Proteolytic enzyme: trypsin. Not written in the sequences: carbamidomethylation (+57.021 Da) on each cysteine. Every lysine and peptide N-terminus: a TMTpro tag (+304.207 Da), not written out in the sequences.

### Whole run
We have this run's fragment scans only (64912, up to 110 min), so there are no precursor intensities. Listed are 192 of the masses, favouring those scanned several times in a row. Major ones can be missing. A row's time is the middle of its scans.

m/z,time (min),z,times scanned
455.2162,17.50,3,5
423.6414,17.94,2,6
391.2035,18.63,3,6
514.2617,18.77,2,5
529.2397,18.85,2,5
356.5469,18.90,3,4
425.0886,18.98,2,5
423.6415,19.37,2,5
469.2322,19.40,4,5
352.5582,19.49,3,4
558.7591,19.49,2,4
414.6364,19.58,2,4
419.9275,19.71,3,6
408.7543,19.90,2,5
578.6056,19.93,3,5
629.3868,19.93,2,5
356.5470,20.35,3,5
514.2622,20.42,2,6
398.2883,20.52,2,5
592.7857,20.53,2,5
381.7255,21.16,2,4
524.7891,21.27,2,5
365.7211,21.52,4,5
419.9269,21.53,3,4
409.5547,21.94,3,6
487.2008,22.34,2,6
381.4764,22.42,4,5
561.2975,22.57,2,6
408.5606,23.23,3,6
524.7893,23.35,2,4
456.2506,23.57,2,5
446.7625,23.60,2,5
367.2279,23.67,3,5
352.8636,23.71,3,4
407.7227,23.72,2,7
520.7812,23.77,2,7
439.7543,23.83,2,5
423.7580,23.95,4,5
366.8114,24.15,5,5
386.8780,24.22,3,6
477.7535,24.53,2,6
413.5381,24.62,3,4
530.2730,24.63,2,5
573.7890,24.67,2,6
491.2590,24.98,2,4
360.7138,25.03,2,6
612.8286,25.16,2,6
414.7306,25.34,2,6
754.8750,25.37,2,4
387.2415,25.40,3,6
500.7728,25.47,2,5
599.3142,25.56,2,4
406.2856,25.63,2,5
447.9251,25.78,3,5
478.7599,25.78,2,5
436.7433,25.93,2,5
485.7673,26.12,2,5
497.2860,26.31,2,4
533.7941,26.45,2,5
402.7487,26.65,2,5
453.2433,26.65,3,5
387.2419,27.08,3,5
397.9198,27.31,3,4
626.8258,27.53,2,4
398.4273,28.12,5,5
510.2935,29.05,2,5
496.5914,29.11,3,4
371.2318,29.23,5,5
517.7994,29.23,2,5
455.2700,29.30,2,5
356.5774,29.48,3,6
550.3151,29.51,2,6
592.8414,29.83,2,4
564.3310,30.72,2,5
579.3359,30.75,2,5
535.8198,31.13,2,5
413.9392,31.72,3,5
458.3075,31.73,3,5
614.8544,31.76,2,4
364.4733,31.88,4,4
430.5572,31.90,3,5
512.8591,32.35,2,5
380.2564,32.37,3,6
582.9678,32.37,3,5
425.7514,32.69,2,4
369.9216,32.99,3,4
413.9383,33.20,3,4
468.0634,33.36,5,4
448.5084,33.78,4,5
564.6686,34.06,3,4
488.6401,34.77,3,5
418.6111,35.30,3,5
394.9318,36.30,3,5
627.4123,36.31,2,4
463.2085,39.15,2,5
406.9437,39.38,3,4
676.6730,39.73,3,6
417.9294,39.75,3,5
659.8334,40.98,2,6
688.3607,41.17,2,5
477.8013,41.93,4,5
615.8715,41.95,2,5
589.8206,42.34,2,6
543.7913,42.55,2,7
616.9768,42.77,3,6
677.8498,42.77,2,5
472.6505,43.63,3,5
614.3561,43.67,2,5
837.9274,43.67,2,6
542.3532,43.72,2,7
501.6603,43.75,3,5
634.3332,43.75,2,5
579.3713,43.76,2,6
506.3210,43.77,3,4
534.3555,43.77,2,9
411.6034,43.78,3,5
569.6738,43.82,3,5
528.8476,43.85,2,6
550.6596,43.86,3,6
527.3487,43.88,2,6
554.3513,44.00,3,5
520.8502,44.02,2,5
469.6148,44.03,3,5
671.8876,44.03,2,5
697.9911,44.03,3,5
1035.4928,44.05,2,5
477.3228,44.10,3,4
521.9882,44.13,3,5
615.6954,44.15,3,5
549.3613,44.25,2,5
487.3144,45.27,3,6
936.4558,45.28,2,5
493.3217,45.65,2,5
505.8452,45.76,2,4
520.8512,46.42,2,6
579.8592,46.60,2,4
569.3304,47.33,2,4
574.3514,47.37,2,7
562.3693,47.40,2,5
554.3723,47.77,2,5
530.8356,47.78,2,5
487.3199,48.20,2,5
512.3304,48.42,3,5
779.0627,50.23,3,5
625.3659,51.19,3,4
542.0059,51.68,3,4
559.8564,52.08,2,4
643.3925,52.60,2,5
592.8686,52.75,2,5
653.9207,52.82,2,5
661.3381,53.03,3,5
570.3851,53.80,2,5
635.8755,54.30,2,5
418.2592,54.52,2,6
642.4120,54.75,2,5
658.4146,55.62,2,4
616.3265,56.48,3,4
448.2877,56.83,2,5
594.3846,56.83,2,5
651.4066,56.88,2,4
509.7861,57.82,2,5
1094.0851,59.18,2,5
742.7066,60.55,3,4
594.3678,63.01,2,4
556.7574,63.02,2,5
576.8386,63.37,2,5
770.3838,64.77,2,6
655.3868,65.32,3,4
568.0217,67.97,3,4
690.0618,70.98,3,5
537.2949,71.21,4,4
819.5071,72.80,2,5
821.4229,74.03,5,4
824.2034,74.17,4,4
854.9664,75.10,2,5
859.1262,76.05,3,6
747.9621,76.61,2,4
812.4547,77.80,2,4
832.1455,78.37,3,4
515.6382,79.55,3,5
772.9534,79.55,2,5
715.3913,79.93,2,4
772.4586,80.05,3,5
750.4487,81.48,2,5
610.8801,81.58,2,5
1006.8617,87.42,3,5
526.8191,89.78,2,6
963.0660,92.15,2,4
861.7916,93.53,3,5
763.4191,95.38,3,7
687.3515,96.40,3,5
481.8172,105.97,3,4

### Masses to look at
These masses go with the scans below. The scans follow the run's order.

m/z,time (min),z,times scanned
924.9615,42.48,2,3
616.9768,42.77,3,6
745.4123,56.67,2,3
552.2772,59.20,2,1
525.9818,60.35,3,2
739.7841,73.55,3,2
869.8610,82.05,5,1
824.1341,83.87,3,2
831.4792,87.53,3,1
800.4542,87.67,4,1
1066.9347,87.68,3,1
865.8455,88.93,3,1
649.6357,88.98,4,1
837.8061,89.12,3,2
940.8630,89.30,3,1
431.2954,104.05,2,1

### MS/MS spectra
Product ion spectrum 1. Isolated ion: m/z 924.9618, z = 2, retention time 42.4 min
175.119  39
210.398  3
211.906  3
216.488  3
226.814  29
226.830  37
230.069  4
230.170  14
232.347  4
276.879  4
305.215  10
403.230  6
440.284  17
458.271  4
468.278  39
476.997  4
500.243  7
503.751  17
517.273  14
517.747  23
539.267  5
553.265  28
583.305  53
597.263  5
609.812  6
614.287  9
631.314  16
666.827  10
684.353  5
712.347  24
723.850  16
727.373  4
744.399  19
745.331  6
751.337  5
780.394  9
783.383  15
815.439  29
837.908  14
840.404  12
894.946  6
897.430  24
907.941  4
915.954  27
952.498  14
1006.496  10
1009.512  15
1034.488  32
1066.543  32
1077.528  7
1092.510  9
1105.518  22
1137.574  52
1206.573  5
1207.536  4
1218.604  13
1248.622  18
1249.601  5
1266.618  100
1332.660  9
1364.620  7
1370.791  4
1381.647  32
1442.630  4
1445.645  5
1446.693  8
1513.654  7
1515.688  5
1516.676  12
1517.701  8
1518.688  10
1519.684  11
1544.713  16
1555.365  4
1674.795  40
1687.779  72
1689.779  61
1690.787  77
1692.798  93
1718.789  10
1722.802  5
Assignment: YDEAGGHAINNIDR (confident, 99%)
Fragment assignments: {"175.12": "y1 +R", "403.23": "y3 +ID", "517.27": "y4 +N", "631.31": "y5 +N", "744.40": "y6 +I", "815.44": "y7 +A", "952.50": "y8 +H", "1009.51": "y9 +G", "1066.54": "y10 +G", "1137.57": "y11 +A", "1266.62": "y12 +E", "1381.65": "y13 +D", "468.28": "b1 +Y", "583.31": "b2 +D", "712.35": "b3 +E", "783.38": "b4 +A", "840.40": "b5 +G", "897.43": "b6 +G", "1034.49": "b7 +H", "517.75": "b7 2+", "1105.52": "b8 +A", "553.27": "b8 2+", "1218.60": "b9 +I", "609.81": "b9 2+", "1332.66": "b10 +N", "666.83": "b10 2+", "1446.69": "b11 +N", "723.85": "b11 2+", "780.39": "b12 2+ +I", "1674.80": "b13 +D", "837.91": "b13 2+", "500.24": "y4-NH3", "614.29": "y5-NH3", "727.37": "y6-NH3", "1249.60": "y12-NH3", "1364.62": "y13-NH3", "440.28": "a1", "684.35": "a3", "1006.50": "a7", "1077.53": "a8", "915.95": "precursor-H2O 2+", "305.22": "whole tag"}

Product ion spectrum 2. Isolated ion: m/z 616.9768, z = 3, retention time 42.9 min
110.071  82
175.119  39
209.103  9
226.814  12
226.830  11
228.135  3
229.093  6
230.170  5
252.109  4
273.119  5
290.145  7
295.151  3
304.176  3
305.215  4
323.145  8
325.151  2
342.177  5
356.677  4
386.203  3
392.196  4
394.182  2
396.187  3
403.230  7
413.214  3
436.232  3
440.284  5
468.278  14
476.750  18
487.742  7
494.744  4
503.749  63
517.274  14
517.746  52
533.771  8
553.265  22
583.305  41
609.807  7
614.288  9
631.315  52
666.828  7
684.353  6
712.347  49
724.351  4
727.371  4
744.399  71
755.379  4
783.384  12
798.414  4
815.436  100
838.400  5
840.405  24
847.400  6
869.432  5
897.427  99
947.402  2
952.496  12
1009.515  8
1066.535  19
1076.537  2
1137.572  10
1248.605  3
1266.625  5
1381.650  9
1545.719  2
Same neutral mass as scan 1, at another charge and at about the same time. Shared peaks include scan 1's y6, y7, y8, y9, y10, y11, y12 and y13.
Assignment: YDEAGGHAINNIDR (confident, 99%)
Fragment assignments: {"175.12": "y1 +R", "290.15": "y2 +D", "403.23": "y3 +I", "517.27": "y4 +N", "631.32": "y5 +N", "744.40": "y6 +I", "815.44": "y7 +A", "952.50": "y8 +H", "476.75": "y8 2+", "1009.52": "y9 +G", "1066.54": "y10 +G", "533.77": "y10 2+", "1137.57": "y11 +A", "1266.63": "y12 +E", "1381.65": "y13 +D", "468.28": "b1 +Y", "583.31": "b2 +D", "712.35": "b3 +E", "783.38": "b4 +A", "840.41": "b5 +G", "897.43": "b6 +G", "517.75": "b7 2+ +H", "553.27": "b8 2+ +A", "609.81": "b9 2+ +I", "666.83": "b10 2+ +N", "273.12": "y2-NH3", "386.20": "y3-NH3", "614.29": "y5-NH3", "727.37": "y6-NH3", "798.41": "y7-NH3", "1248.61": "y12-H2O", "440.28": "a1", "684.35": "a3", "869.43": "a6", "209.10": "int HA", "228.14": "int IN", "229.09": "int NN", "252.11": "int GGH", "323.15": "int AGGH", "342.18": "int INN", "413.21": "int AINN", "436.23": "int HAIN", "110.07": "H immonium", "305.22": "whole tag"}

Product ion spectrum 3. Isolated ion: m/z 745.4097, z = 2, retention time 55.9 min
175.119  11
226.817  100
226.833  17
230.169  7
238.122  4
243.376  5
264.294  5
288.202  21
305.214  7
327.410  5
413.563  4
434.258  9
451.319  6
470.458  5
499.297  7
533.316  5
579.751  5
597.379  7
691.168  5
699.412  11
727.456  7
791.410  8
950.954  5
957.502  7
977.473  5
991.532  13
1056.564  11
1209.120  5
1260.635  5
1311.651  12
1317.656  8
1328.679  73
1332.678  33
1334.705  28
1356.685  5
Assignment: EVQ[+0.9840]EISPNLR (fairly confident, 95%)
Fragment assignments: {"175.12": "y1 +R", "288.20": "y2 +L", "499.30": "y4 +PN", "699.41": "y6 +IS", "957.50": "y8 +Q[+0.9840]E", "1056.56": "y9 +V", "434.26": "b1 +E", "791.41": "b4 +VQ[+0.9840]E", "991.53": "b6 +IS", "305.21": "whole tag"}

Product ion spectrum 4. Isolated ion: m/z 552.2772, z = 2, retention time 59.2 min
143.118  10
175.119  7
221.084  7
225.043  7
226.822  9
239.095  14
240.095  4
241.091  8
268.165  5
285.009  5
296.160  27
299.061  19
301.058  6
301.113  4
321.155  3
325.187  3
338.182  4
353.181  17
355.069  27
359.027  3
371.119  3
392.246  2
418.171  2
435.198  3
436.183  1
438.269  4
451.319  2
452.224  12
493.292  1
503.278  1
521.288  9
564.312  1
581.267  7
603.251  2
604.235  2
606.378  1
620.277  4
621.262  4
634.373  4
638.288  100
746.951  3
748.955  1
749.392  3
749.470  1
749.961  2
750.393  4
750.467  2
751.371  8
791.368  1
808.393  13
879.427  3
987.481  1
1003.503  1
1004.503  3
Assignment: AM[+15.9949]EGGYR (leaning, 75%)
Fragment assignments: {"175.12": "y1 +R", "338.18": "y2 +Y", "452.22": "y4 +GG", "581.27": "y5 +E", "321.16": "y2-NH3", "435.20": "y4-NH3"}

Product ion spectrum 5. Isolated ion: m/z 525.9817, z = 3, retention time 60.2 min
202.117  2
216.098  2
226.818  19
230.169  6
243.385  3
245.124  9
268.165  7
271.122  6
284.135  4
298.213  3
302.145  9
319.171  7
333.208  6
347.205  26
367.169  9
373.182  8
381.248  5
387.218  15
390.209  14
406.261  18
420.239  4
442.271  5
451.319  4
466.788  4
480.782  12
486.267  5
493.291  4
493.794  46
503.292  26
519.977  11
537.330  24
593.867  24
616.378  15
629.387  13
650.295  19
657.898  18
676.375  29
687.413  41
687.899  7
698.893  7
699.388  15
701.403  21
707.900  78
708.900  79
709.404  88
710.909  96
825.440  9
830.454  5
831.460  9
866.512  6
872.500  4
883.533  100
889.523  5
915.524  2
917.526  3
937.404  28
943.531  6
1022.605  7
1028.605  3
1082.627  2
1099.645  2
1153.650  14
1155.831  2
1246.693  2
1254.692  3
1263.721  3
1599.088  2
Assignment: TMRPVAILAGSR (confident, 99%)
Fragment assignments: {"319.17": "y3 +GSR", "390.21": "y4 +A", "503.29": "y5 +L", "616.38": "y6 +I", "687.41": "y7 +A", "883.53": "y9 +PV", "442.27": "y9 2+", "406.26": "b1 +T", "347.21": "b3 2+ +MR", "889.52": "b5 +PV", "480.78": "b6 2+ +A", "537.33": "b7 2+ +I", "593.87": "b8 2+ +L", "629.39": "b9 2+ +A", "657.90": "b10 2+ +G", "245.12": "y2-NH3", "302.15": "y3-NH3", "373.18": "y4-NH3", "486.27": "y5-NH3", "866.51": "y9-NH3", "1022.61": "y10-NH3", "1153.65": "y11-NH3", "676.38": "b3-NH3", "387.22": "b4-NH3 2+", "872.50": "b5-NH3", "943.53": "b6-NH3", "519.98": "precursor-H2O 3+", "216.10": "int AGS", "268.17": "int PVA", "298.21": "int AIL", "381.25": "int PVAI"}

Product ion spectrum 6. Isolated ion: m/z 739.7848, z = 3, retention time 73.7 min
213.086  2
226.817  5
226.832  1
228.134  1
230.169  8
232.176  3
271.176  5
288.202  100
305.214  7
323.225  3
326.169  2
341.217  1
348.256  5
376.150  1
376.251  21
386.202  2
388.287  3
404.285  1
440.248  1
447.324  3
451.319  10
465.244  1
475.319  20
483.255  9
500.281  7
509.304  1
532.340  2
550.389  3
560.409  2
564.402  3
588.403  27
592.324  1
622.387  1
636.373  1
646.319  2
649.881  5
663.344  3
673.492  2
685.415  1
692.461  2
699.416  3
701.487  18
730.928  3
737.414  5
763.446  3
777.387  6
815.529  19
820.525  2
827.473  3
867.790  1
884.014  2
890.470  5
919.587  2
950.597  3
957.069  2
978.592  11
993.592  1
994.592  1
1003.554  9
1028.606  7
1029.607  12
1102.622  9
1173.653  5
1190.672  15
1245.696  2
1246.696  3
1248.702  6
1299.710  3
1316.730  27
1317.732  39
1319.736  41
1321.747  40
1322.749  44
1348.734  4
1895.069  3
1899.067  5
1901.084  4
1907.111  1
Assignment: GFLDKEVQQLK (fairly confident, 90%)
Fragment assignments: {"451.32": "y1 +K", "564.40": "y2 +L", "692.46": "y3 +Q", "820.53": "y4 +Q", "919.59": "y5 +V", "509.30": "b2 +GF", "622.39": "b3 +L", "737.41": "b4 +D", "649.88": "b6 2+ +KE", "699.42": "b7 2+ +V", "763.45": "b8 2+ +Q", "827.47": "b9 2+ +Q", "884.01": "b10 2+ +L", "305.21": "whole tag"}
Probably mixed in: AVLINYPDLR (2+, m/z 739.44): y2 288.20, b2 475.32, y4 500.28, b3 588.40, y5 663.34, b4 701.49, y6 777.39, b5 815.53, y7 890.47, b6 978.59, y8 1003.55, y9 1102.62, b8 1190.67

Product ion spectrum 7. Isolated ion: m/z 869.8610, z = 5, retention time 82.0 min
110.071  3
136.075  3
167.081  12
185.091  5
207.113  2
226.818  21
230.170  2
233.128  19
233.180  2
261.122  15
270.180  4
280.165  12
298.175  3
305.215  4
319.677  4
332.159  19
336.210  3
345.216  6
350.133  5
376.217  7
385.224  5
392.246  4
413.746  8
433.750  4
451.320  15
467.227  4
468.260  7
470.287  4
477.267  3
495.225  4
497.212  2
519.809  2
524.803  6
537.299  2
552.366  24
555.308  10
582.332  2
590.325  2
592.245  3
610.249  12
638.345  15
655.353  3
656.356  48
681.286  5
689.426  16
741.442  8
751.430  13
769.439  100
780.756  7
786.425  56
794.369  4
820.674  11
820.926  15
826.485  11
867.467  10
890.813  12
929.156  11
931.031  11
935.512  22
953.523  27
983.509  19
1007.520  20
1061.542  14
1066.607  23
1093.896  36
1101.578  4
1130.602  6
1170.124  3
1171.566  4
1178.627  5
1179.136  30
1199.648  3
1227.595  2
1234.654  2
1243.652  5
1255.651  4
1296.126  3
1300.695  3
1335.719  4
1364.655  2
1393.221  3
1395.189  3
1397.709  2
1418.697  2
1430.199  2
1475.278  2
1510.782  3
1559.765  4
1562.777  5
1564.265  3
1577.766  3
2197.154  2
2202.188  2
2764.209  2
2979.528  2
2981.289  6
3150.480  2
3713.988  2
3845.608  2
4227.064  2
Assignment: SYTLPSLPYAYDALEPHFDKQTMEIHHTK (confident, 99%)
Fragment assignments: {"451.32": "y1 +K", "552.37": "y2 +T", "689.43": "y3 +H", "345.22": "y3 2+", "826.49": "y4 +H", "413.75": "y4 2+", "470.29": "y5 2+ +I", "1199.65": "y7 +ME", "1300.70": "y8 +T", "931.03": "y10 2+ +KQ", "1130.60": "y13 2+ +HFD", "1179.14": "y14 2+ +P", "786.43": "y14 3+", "1243.65": "y15 2+ +E", "1335.72": "y17 2+ +AL", "890.81": "y17 3+", "1393.22": "y18 2+ +D", "929.16": "y18 3+", "983.51": "y19 3+ +Y", "1061.54": "y21 3+ +YA", "1093.90": "y22 3+ +P", "392.25": "b1 +S", "555.31": "b2 +Y", "656.36": "b3 +T", "769.44": "b4 +L", "953.52": "b6 +PS", "1066.61": "b7 +L", "336.21": "y3-H2O 2+", "1170.12": "y14-H2O 2+", "1234.65": "y15-H2O 2+", "537.30": "b2-H2O", "638.35": "b3-H2O", "751.43": "b4-H2O", "935.51": "b6-H2O", "741.44": "a4", "167.08": "int PS-H2O", "185.09": "int PS", "233.13": "int PY-CO", "261.12": "int PY", "280.17": "int LPS-H2O", "298.18": "int LPS", "332.16": "int PYA", "350.13": "int AYD", "495.23": "int PYAY", "497.21": "int PHFD", "610.25": "int PYAYD", "681.29": "int PYAYDA", "110.07": "H immonium", "136.08": "Y immonium", "305.22": "whole tag"}

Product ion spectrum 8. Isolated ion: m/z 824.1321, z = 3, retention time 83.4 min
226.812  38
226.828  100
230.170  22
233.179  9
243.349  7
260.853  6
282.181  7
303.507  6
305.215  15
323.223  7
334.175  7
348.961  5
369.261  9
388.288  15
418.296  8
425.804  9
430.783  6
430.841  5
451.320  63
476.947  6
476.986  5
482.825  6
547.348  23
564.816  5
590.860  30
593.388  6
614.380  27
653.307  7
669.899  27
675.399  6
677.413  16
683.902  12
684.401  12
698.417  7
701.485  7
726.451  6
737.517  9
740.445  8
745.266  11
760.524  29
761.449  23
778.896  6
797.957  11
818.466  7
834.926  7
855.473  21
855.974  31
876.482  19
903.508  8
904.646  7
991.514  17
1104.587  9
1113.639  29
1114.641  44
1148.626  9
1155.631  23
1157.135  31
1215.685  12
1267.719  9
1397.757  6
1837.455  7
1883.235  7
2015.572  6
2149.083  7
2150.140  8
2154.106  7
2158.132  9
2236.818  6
Assignment: KLNESWLDDFYK (confident, 99%)
Fragment assignments: {"451.32": "y1 +K", "614.38": "y2 +Y", "761.45": "y3 +F", "876.48": "y4 +D", "991.51": "y5 +D", "1104.59": "y6 +L", "737.52": "b1 +K", "369.26": "b1 2+", "425.80": "b2 2+ +L", "482.83": "b3 2+ +N", "547.35": "b4 2+ +E", "590.86": "b5 2+ +S", "683.90": "b6 2+ +W", "740.45": "b7 2+ +L", "797.96": "b8 2+ +D", "855.47": "b9 2+ +D", "818.47": "precursor-NH3 3+", "305.22": "whole tag", "684.40": "b6 2+ 13C", "855.97": "b9 2+ 13C"}

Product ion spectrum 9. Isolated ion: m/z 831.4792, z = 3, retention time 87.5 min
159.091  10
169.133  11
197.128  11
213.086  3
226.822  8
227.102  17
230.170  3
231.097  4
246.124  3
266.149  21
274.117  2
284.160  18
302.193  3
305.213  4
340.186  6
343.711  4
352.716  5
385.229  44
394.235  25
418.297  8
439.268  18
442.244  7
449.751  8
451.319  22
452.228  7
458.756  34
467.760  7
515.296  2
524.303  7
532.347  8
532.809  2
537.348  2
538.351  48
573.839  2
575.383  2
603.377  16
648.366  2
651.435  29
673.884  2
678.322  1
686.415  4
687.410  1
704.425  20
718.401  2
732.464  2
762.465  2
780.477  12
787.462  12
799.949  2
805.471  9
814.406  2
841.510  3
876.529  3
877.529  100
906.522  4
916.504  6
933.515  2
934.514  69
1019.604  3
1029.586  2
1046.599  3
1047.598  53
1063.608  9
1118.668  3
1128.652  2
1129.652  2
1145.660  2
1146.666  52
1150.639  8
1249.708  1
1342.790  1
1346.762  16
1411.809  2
Assignment: LNATTELVPVSWPEISK (confident, 99%)
Fragment assignments: {"451.32": "y1 +K", "538.35": "y2 +S", "651.44": "y3 +I", "780.48": "y4 +E", "877.53": "y5 +P", "439.27": "y5 2+", "1063.61": "y6 +W", "1150.64": "y7 +S", "1249.71": "y8 +V", "1346.76": "y9 +P", "673.88": "y9 2+", "418.30": "b1 +L", "603.38": "b3 +NA", "704.43": "b4 +T", "805.47": "b5 +T", "934.51": "b6 +E", "1047.60": "b7 +L", "1146.67": "b8 +V", "1342.79": "b10 +PV", "762.47": "y4-H2O", "686.42": "b4-H2O", "787.46": "b5-H2O", "916.50": "b6-H2O", "1029.59": "b7-H2O", "1128.65": "b8-H2O", "1411.81": "b11-H2O", "575.38": "a3", "906.52": "a6", "1019.60": "a7", "1118.67": "a8", "169.13": "int VP-CO", "197.13": "int VP", "213.09": "int TE-H2O", "227.10": "int PE", "231.10": "int TE", "246.12": "int SW-CO", "266.15": "int PVS-H2O", "274.12": "int SW", "284.16": "int PVS", "340.19": "int PEI", "159.09": "W immonium", "305.21": "whole tag", "1129.65": "b8-H2O 13C"}

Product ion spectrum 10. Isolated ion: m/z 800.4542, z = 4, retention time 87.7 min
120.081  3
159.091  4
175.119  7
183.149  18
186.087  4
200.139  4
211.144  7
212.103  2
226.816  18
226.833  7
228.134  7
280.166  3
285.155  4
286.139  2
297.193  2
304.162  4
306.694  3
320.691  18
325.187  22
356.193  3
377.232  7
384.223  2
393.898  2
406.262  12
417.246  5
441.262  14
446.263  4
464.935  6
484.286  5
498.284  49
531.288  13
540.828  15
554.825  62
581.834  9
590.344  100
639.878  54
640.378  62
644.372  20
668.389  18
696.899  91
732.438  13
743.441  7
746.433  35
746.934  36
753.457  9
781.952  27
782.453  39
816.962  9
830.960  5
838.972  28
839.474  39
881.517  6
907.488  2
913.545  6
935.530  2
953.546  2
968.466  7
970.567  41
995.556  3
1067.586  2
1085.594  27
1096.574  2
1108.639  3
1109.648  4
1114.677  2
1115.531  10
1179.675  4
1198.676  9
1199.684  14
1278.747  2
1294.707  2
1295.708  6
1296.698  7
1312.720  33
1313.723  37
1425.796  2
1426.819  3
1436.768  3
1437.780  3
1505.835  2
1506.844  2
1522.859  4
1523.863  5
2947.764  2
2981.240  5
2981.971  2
Assignment: TPHIQNLAVGGVANPINLDGLGVLNLER (confident, 99%)
Fragment assignments: {"175.12": "y1 +R", "304.16": "y2 +E", "417.25": "y3 +L", "531.29": "y4 +N", "644.37": "y5 +L", "743.44": "y6 +V", "913.55": "y8 +LG", "970.57": "y9 +G", "1085.59": "y10 +D", "1198.68": "y11 +L", "1312.72": "y12 +N", "1425.80": "y13 +I", "1522.86": "y14 +P", "406.26": "b1 +T", "640.38": "b3 +PH", "320.69": "b3 2+", "753.46": "b4 +I", "377.23": "b4 2+", "881.52": "b5 +Q", "441.26": "b5 2+", "995.56": "b6 +N", "498.28": "b6 2+", "1108.64": "b7 +L", "554.83": "b7 2+", "1179.68": "b8 +A", "590.34": "b8 2+", "1278.75": "b9 +V", "639.88": "b9 2+", "668.39": "b10 2+ +G", "696.90": "b11 2+ +G", "746.43": "b12 2+ +V", "781.95": "b13 2+ +A", "838.97": "b14 2+ +N", "782.45": "y7-H2O", "953.55": "y9-NH3", "1067.59": "y10-H2O", "1294.71": "y12-H2O", "1505.84": "y14-NH3", "581.83": "b8-NH3 2+", "935.53": "b16-NH3 2+", "183.15": "int PI-CO", "186.09": "int AN", "200.14": "int NL-CO", "211.14": "int PI", "212.10": "int NP", "228.13": "int NL", "285.16": "int VAN", "286.14": "int LDG", "325.19": "int NPI", "356.19": "int IQN", "384.22": "int GVLN", "746.93": "b12 2+ 13C", "839.47": "b14 2+ 13C", "1109.65": "b7 13C", "1313.72": "y12 13C", "1506.84": "y14-NH3 13C", "1523.86": "y14 13C"}

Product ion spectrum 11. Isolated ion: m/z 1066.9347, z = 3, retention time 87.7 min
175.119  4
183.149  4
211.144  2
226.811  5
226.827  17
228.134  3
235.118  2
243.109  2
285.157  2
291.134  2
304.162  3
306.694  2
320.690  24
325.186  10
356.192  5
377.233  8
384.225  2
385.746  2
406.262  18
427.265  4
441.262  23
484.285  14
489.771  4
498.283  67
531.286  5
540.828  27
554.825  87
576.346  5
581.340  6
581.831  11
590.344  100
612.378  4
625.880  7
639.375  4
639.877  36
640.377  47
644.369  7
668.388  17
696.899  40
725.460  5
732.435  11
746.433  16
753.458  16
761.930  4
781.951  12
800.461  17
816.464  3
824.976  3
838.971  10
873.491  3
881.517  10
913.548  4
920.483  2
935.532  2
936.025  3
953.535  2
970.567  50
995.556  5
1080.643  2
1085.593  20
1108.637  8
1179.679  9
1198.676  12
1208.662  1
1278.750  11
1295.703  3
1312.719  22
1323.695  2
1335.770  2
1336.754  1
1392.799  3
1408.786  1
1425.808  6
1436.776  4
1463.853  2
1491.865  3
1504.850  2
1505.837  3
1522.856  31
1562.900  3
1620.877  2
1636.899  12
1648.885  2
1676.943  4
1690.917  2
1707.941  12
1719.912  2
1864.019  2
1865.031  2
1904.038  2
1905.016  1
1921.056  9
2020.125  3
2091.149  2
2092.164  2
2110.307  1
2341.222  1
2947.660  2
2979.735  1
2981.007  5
Same neutral mass as scan 10, in a different charge state and at about the same time. Shared peaks include scan 10's y5, y8, y9, y10, y11, y12, y13 and y14.
Assignment: TPHIQNLAVGGVANPINLDGLGVLNLER (confident, 99%)
Fragment assignments: {"175.12": "y1 +R", "304.16": "y2 +E", "531.29": "y4 +NL", "644.37": "y5 +L", "800.46": "y7 +GV", "913.55": "y8 +L", "970.57": "y9 +G", "1085.59": "y10 +D", "1198.68": "y11 +L", "1312.72": "y12 +N", "1425.81": "y13 +I", "1522.86": "y14 +P", "761.93": "y14 2+", "1636.90": "y15 +N", "1707.94": "y16 +A", "1864.02": "y18 +GV", "1921.06": "y19 +G", "2020.13": "y20 +V", "2091.15": "y21 +A", "406.26": "b1 +T", "640.38": "b3 +PH", "320.69": "b3 2+", "753.46": "b4 +I", "377.23": "b4 2+", "881.52": "b5 +Q", "441.26": "b5 2+", "995.56": "b6 +N", "498.28": "b6 2+", "1108.64": "b7 +L", "554.83": "b7 2+", "1179.68": "b8 +A", "590.34": "b8 2+", "1278.75": "b9 +V", "639.88": "b9 2+", "1335.77": "b10 +G", "668.39": "b10 2+", "1392.80": "b11 +G", "696.90": "b11 2+", "1491.87": "b12 +V", "746.43": "b12 2+", "1562.90": "b13 +A", "781.95": "b13 2+", "1676.94": "b14 +N", "838.97": "b14 2+", "953.54": "y9-NH3", "1295.70": "y12-NH3", "1408.79": "y13-NH3", "1504.85": "y14-H2O", "1505.84": "y14-NH3", "1690.92": "y16-NH3", "1904.04": "y19-NH3", "489.77": "b6-NH3 2+", "581.34": "b8-H2O 2+", "581.83": "b8-NH3 2+", "935.53": "b16-NH3 2+", "612.38": "a3", "725.46": "a4", "1080.64": "a7", "183.15": "int PI-CO", "211.14": "int PI", "228.13": "int NL", "235.12": "int PH", "243.11": "int QN", "285.16": "int VAN", "325.19": "int NPI", "356.19": "int IQN", "384.23": "int GVLN", "1865.03": "y18 13C", "2092.16": "y21 13C"}

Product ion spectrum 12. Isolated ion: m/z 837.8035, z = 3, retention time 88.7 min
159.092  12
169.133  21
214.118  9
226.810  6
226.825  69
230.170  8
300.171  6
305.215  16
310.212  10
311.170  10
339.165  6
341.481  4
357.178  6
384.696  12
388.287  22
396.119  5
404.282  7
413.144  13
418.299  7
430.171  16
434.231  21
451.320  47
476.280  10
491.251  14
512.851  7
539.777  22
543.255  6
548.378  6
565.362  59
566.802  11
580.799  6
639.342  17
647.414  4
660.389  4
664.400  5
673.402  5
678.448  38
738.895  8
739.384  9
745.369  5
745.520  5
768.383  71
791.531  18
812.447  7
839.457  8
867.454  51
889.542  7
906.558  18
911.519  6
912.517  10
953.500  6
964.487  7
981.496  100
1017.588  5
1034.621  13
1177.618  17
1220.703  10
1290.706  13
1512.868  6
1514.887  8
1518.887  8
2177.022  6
Assignment: GNYEVNPVLWQDLLNK selected as M+1 (confident, 99%)
Fragment assignments: {"451.32": "y1 +K", "565.36": "y2 +N", "678.45": "y3 +L", "791.53": "y4 +L", "906.56": "y5 +D", "1034.62": "y6 +Q", "1220.70": "y7 +W", "476.28": "b2 +GN", "639.34": "b3 +Y", "768.38": "b4 +E", "867.45": "b5 +V", "981.50": "b6 +N", "1177.62": "b8 +PV", "1290.71": "b9 +L", "1017.59": "y6-NH3", "1512.87": "y10-NH3", "839.46": "a5", "953.50": "a6", "214.12": "int VN", "300.17": "int LW", "310.21": "int PVL", "311.17": "int VNP", "357.18": "int QDL", "430.17": "int WQD", "543.26": "int LWQD", "159.09": "W immonium", "305.22": "whole tag"}

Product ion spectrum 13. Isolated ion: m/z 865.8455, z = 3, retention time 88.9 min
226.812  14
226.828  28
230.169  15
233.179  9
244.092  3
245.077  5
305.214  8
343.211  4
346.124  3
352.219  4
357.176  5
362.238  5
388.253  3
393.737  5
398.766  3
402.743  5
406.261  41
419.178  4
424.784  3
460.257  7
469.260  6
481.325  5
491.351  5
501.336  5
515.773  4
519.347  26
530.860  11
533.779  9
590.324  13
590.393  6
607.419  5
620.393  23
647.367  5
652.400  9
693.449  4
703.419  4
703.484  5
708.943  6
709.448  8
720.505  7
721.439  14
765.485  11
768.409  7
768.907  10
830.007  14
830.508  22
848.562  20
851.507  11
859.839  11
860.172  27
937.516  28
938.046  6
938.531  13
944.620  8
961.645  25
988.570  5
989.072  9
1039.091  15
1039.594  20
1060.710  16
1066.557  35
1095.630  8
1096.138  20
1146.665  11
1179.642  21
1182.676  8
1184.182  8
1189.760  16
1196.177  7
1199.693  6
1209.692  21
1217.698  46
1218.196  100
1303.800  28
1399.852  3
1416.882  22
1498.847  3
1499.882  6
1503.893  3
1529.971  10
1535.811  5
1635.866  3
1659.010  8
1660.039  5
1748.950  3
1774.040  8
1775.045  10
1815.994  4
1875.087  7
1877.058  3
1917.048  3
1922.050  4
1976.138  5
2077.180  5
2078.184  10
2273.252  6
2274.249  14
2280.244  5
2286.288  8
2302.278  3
Assignment: TITTTDELLNEVIQLKR (confident, 99%)
Fragment assignments: {"607.42": "y2 +KR", "720.51": "y3 +L", "848.56": "y4 +Q", "424.78": "y4 2+", "961.65": "y5 +I", "481.33": "y5 2+", "1060.71": "y6 +V", "530.86": "y6 2+", "1189.76": "y7 +E", "1303.80": "y8 +N", "652.40": "y8 2+", "1416.88": "y9 +L", "708.94": "y9 2+", "1529.97": "y10 +L", "765.49": "y10 2+", "1659.01": "y11 +E", "830.01": "y11 2+", "1774.04": "y12 +D", "1875.09": "y13 +T", "938.05": "y13 2+", "1976.14": "y14 +T", "988.57": "y14 2+", "2077.18": "y15 +T", "1039.09": "y15 2+", "1095.63": "y16 2+ +I", "406.26": "b1 +T", "519.35": "b2 +I", "620.39": "b3 +T", "721.44": "b4 +T", "937.52": "b6 +TD", "1066.56": "b7 +E", "1179.64": "b8 +L", "1535.81": "b11 +LNE", "590.39": "y2-NH3", "703.48": "y3-NH3", "944.62": "y5-NH3", "1399.85": "y9-NH3", "501.34": "b2-H2O", "491.35": "a2", "693.45": "a4", "859.84": "precursor-H2O 3+", "860.17": "precursor-NH3 3+", "244.09": "int NE", "245.08": "int DE", "346.12": "int TDE", "357.18": "int LNE", "419.18": "int TTTD", "305.21": "whole tag", "709.45": "y9 2+ 13C", "830.51": "y11 2+ 13C", "989.07": "y14 2+ 13C", "1039.59": "y15 2+ 13C", "1096.14": "y16 2+ 13C", "1775.05": "y12 13C", "2078.18": "y15 13C"}

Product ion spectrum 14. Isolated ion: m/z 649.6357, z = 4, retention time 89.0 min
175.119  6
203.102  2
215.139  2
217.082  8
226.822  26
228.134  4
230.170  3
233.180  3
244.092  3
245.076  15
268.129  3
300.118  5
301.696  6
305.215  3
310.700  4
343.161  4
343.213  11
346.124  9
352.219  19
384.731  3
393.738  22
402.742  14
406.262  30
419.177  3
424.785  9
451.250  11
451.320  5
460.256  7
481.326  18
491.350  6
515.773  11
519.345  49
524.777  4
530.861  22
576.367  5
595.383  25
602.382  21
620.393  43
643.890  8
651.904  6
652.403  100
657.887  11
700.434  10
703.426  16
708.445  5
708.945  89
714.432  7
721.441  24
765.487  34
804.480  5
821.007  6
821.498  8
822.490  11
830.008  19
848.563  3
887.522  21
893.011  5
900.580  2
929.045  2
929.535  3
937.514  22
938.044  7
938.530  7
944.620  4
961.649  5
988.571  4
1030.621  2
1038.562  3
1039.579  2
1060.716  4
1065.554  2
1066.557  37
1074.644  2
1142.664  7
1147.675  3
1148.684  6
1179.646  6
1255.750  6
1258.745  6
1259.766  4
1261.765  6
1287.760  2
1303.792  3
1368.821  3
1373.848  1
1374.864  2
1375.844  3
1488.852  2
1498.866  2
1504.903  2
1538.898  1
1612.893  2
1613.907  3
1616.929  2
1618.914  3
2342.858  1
Same neutral mass as scan 13, at another charge and at about the same time. Shared peaks include scan 13's y6 2+, y8, y8 2+, y9 2+, y10 2+, y11 2+, y13 2+ and y14 2+.
Assignment: TITTTDELLNEVIQLKR (confident, 99%)
Fragment assignments: {"175.12": "y1 +R", "848.56": "y4 +QLK", "424.79": "y4 2+", "961.65": "y5 +I", "481.33": "y5 2+", "1060.72": "y6 +V", "530.86": "y6 2+", "595.38": "y7 2+ +E", "1303.79": "y8 +N", "652.40": "y8 2+", "708.95": "y9 2+ +L", "765.49": "y10 2+ +L", "830.01": "y11 2+ +E", "887.52": "y12 2+ +D", "938.04": "y13 2+ +T", "988.57": "y14 2+ +T", "406.26": "b1 +T", "519.35": "b2 +I", "620.39": "b3 +T", "721.44": "b4 +T", "822.49": "b5 +T", "937.51": "b6 +D", "1066.56": "b7 +E", "1179.65": "b8 +L", "944.62": "y5-NH3", "643.89": "y8-NH3 2+", "700.43": "y9-NH3 2+", "821.01": "y11-H2O 2+", "821.50": "y11-NH3 2+", "929.05": "y13-H2O 2+", "929.54": "y13-NH3 2+", "602.38": "b3-H2O", "703.43": "b4-H2O", "804.48": "b5-H2O", "491.35": "a2", "1038.56": "a7", "203.10": "int TT", "215.14": "int IT", "217.08": "int TD", "228.13": "int LN", "244.09": "int NE", "245.08": "int DE", "343.16": "int NEV", "346.12": "int TDE", "419.18": "int TTTD", "305.22": "whole tag"}

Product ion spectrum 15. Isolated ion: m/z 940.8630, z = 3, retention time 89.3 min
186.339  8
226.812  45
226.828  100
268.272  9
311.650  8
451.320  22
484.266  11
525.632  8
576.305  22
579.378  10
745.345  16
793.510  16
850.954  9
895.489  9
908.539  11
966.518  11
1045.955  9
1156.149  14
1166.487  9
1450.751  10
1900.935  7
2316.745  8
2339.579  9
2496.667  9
Assignment: LQDYAAQGAEVLHLVDLTGAK (fairly confident, 90%)
Fragment assignments: {"451.32": "y1 +K", "579.38": "y3 +GA", "793.51": "y5 +LT", "908.54": "y6 +D", "895.49": "b5", "966.52": "b6 +A", "1450.75": "b11", "850.95": "b13 2+ +LH"}

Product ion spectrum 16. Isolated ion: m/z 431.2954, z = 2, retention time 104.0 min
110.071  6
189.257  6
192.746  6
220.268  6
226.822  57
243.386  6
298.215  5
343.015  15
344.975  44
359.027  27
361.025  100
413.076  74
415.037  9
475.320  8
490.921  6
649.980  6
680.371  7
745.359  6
Assignment: unknown

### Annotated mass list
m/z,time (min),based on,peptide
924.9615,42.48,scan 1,YDEAGGHAINNIDR
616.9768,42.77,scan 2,YDEAGGHAINNIDR
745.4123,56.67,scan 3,EVQ[+0.9840]EISPNLR
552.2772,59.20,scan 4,AM[+15.9949]EGGYR (uncertain)
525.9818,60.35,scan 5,TMRPVAILAGSR
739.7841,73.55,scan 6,GFLDKEVQQLK
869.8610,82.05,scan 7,SYTLPSLPYAYDALEPHFDKQTMEIHHTK
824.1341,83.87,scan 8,KLNESWLDDFYK
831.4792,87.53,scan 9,LNATTELVPVSWPEISK
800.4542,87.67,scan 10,TPHIQNLAVGGVANPINLDGLGVLNLER
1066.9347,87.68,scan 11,TPHIQNLAVGGVANPINLDGLGVLNLER
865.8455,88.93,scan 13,TITTTDELLNEVIQLKR
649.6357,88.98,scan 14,TITTTDELLNEVIQLKR
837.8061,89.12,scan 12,GNYEVNPVLWQDLLNK selected as M+1
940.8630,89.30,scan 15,LQDYAAQGAEVLHLVDLTGAK
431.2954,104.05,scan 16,unknown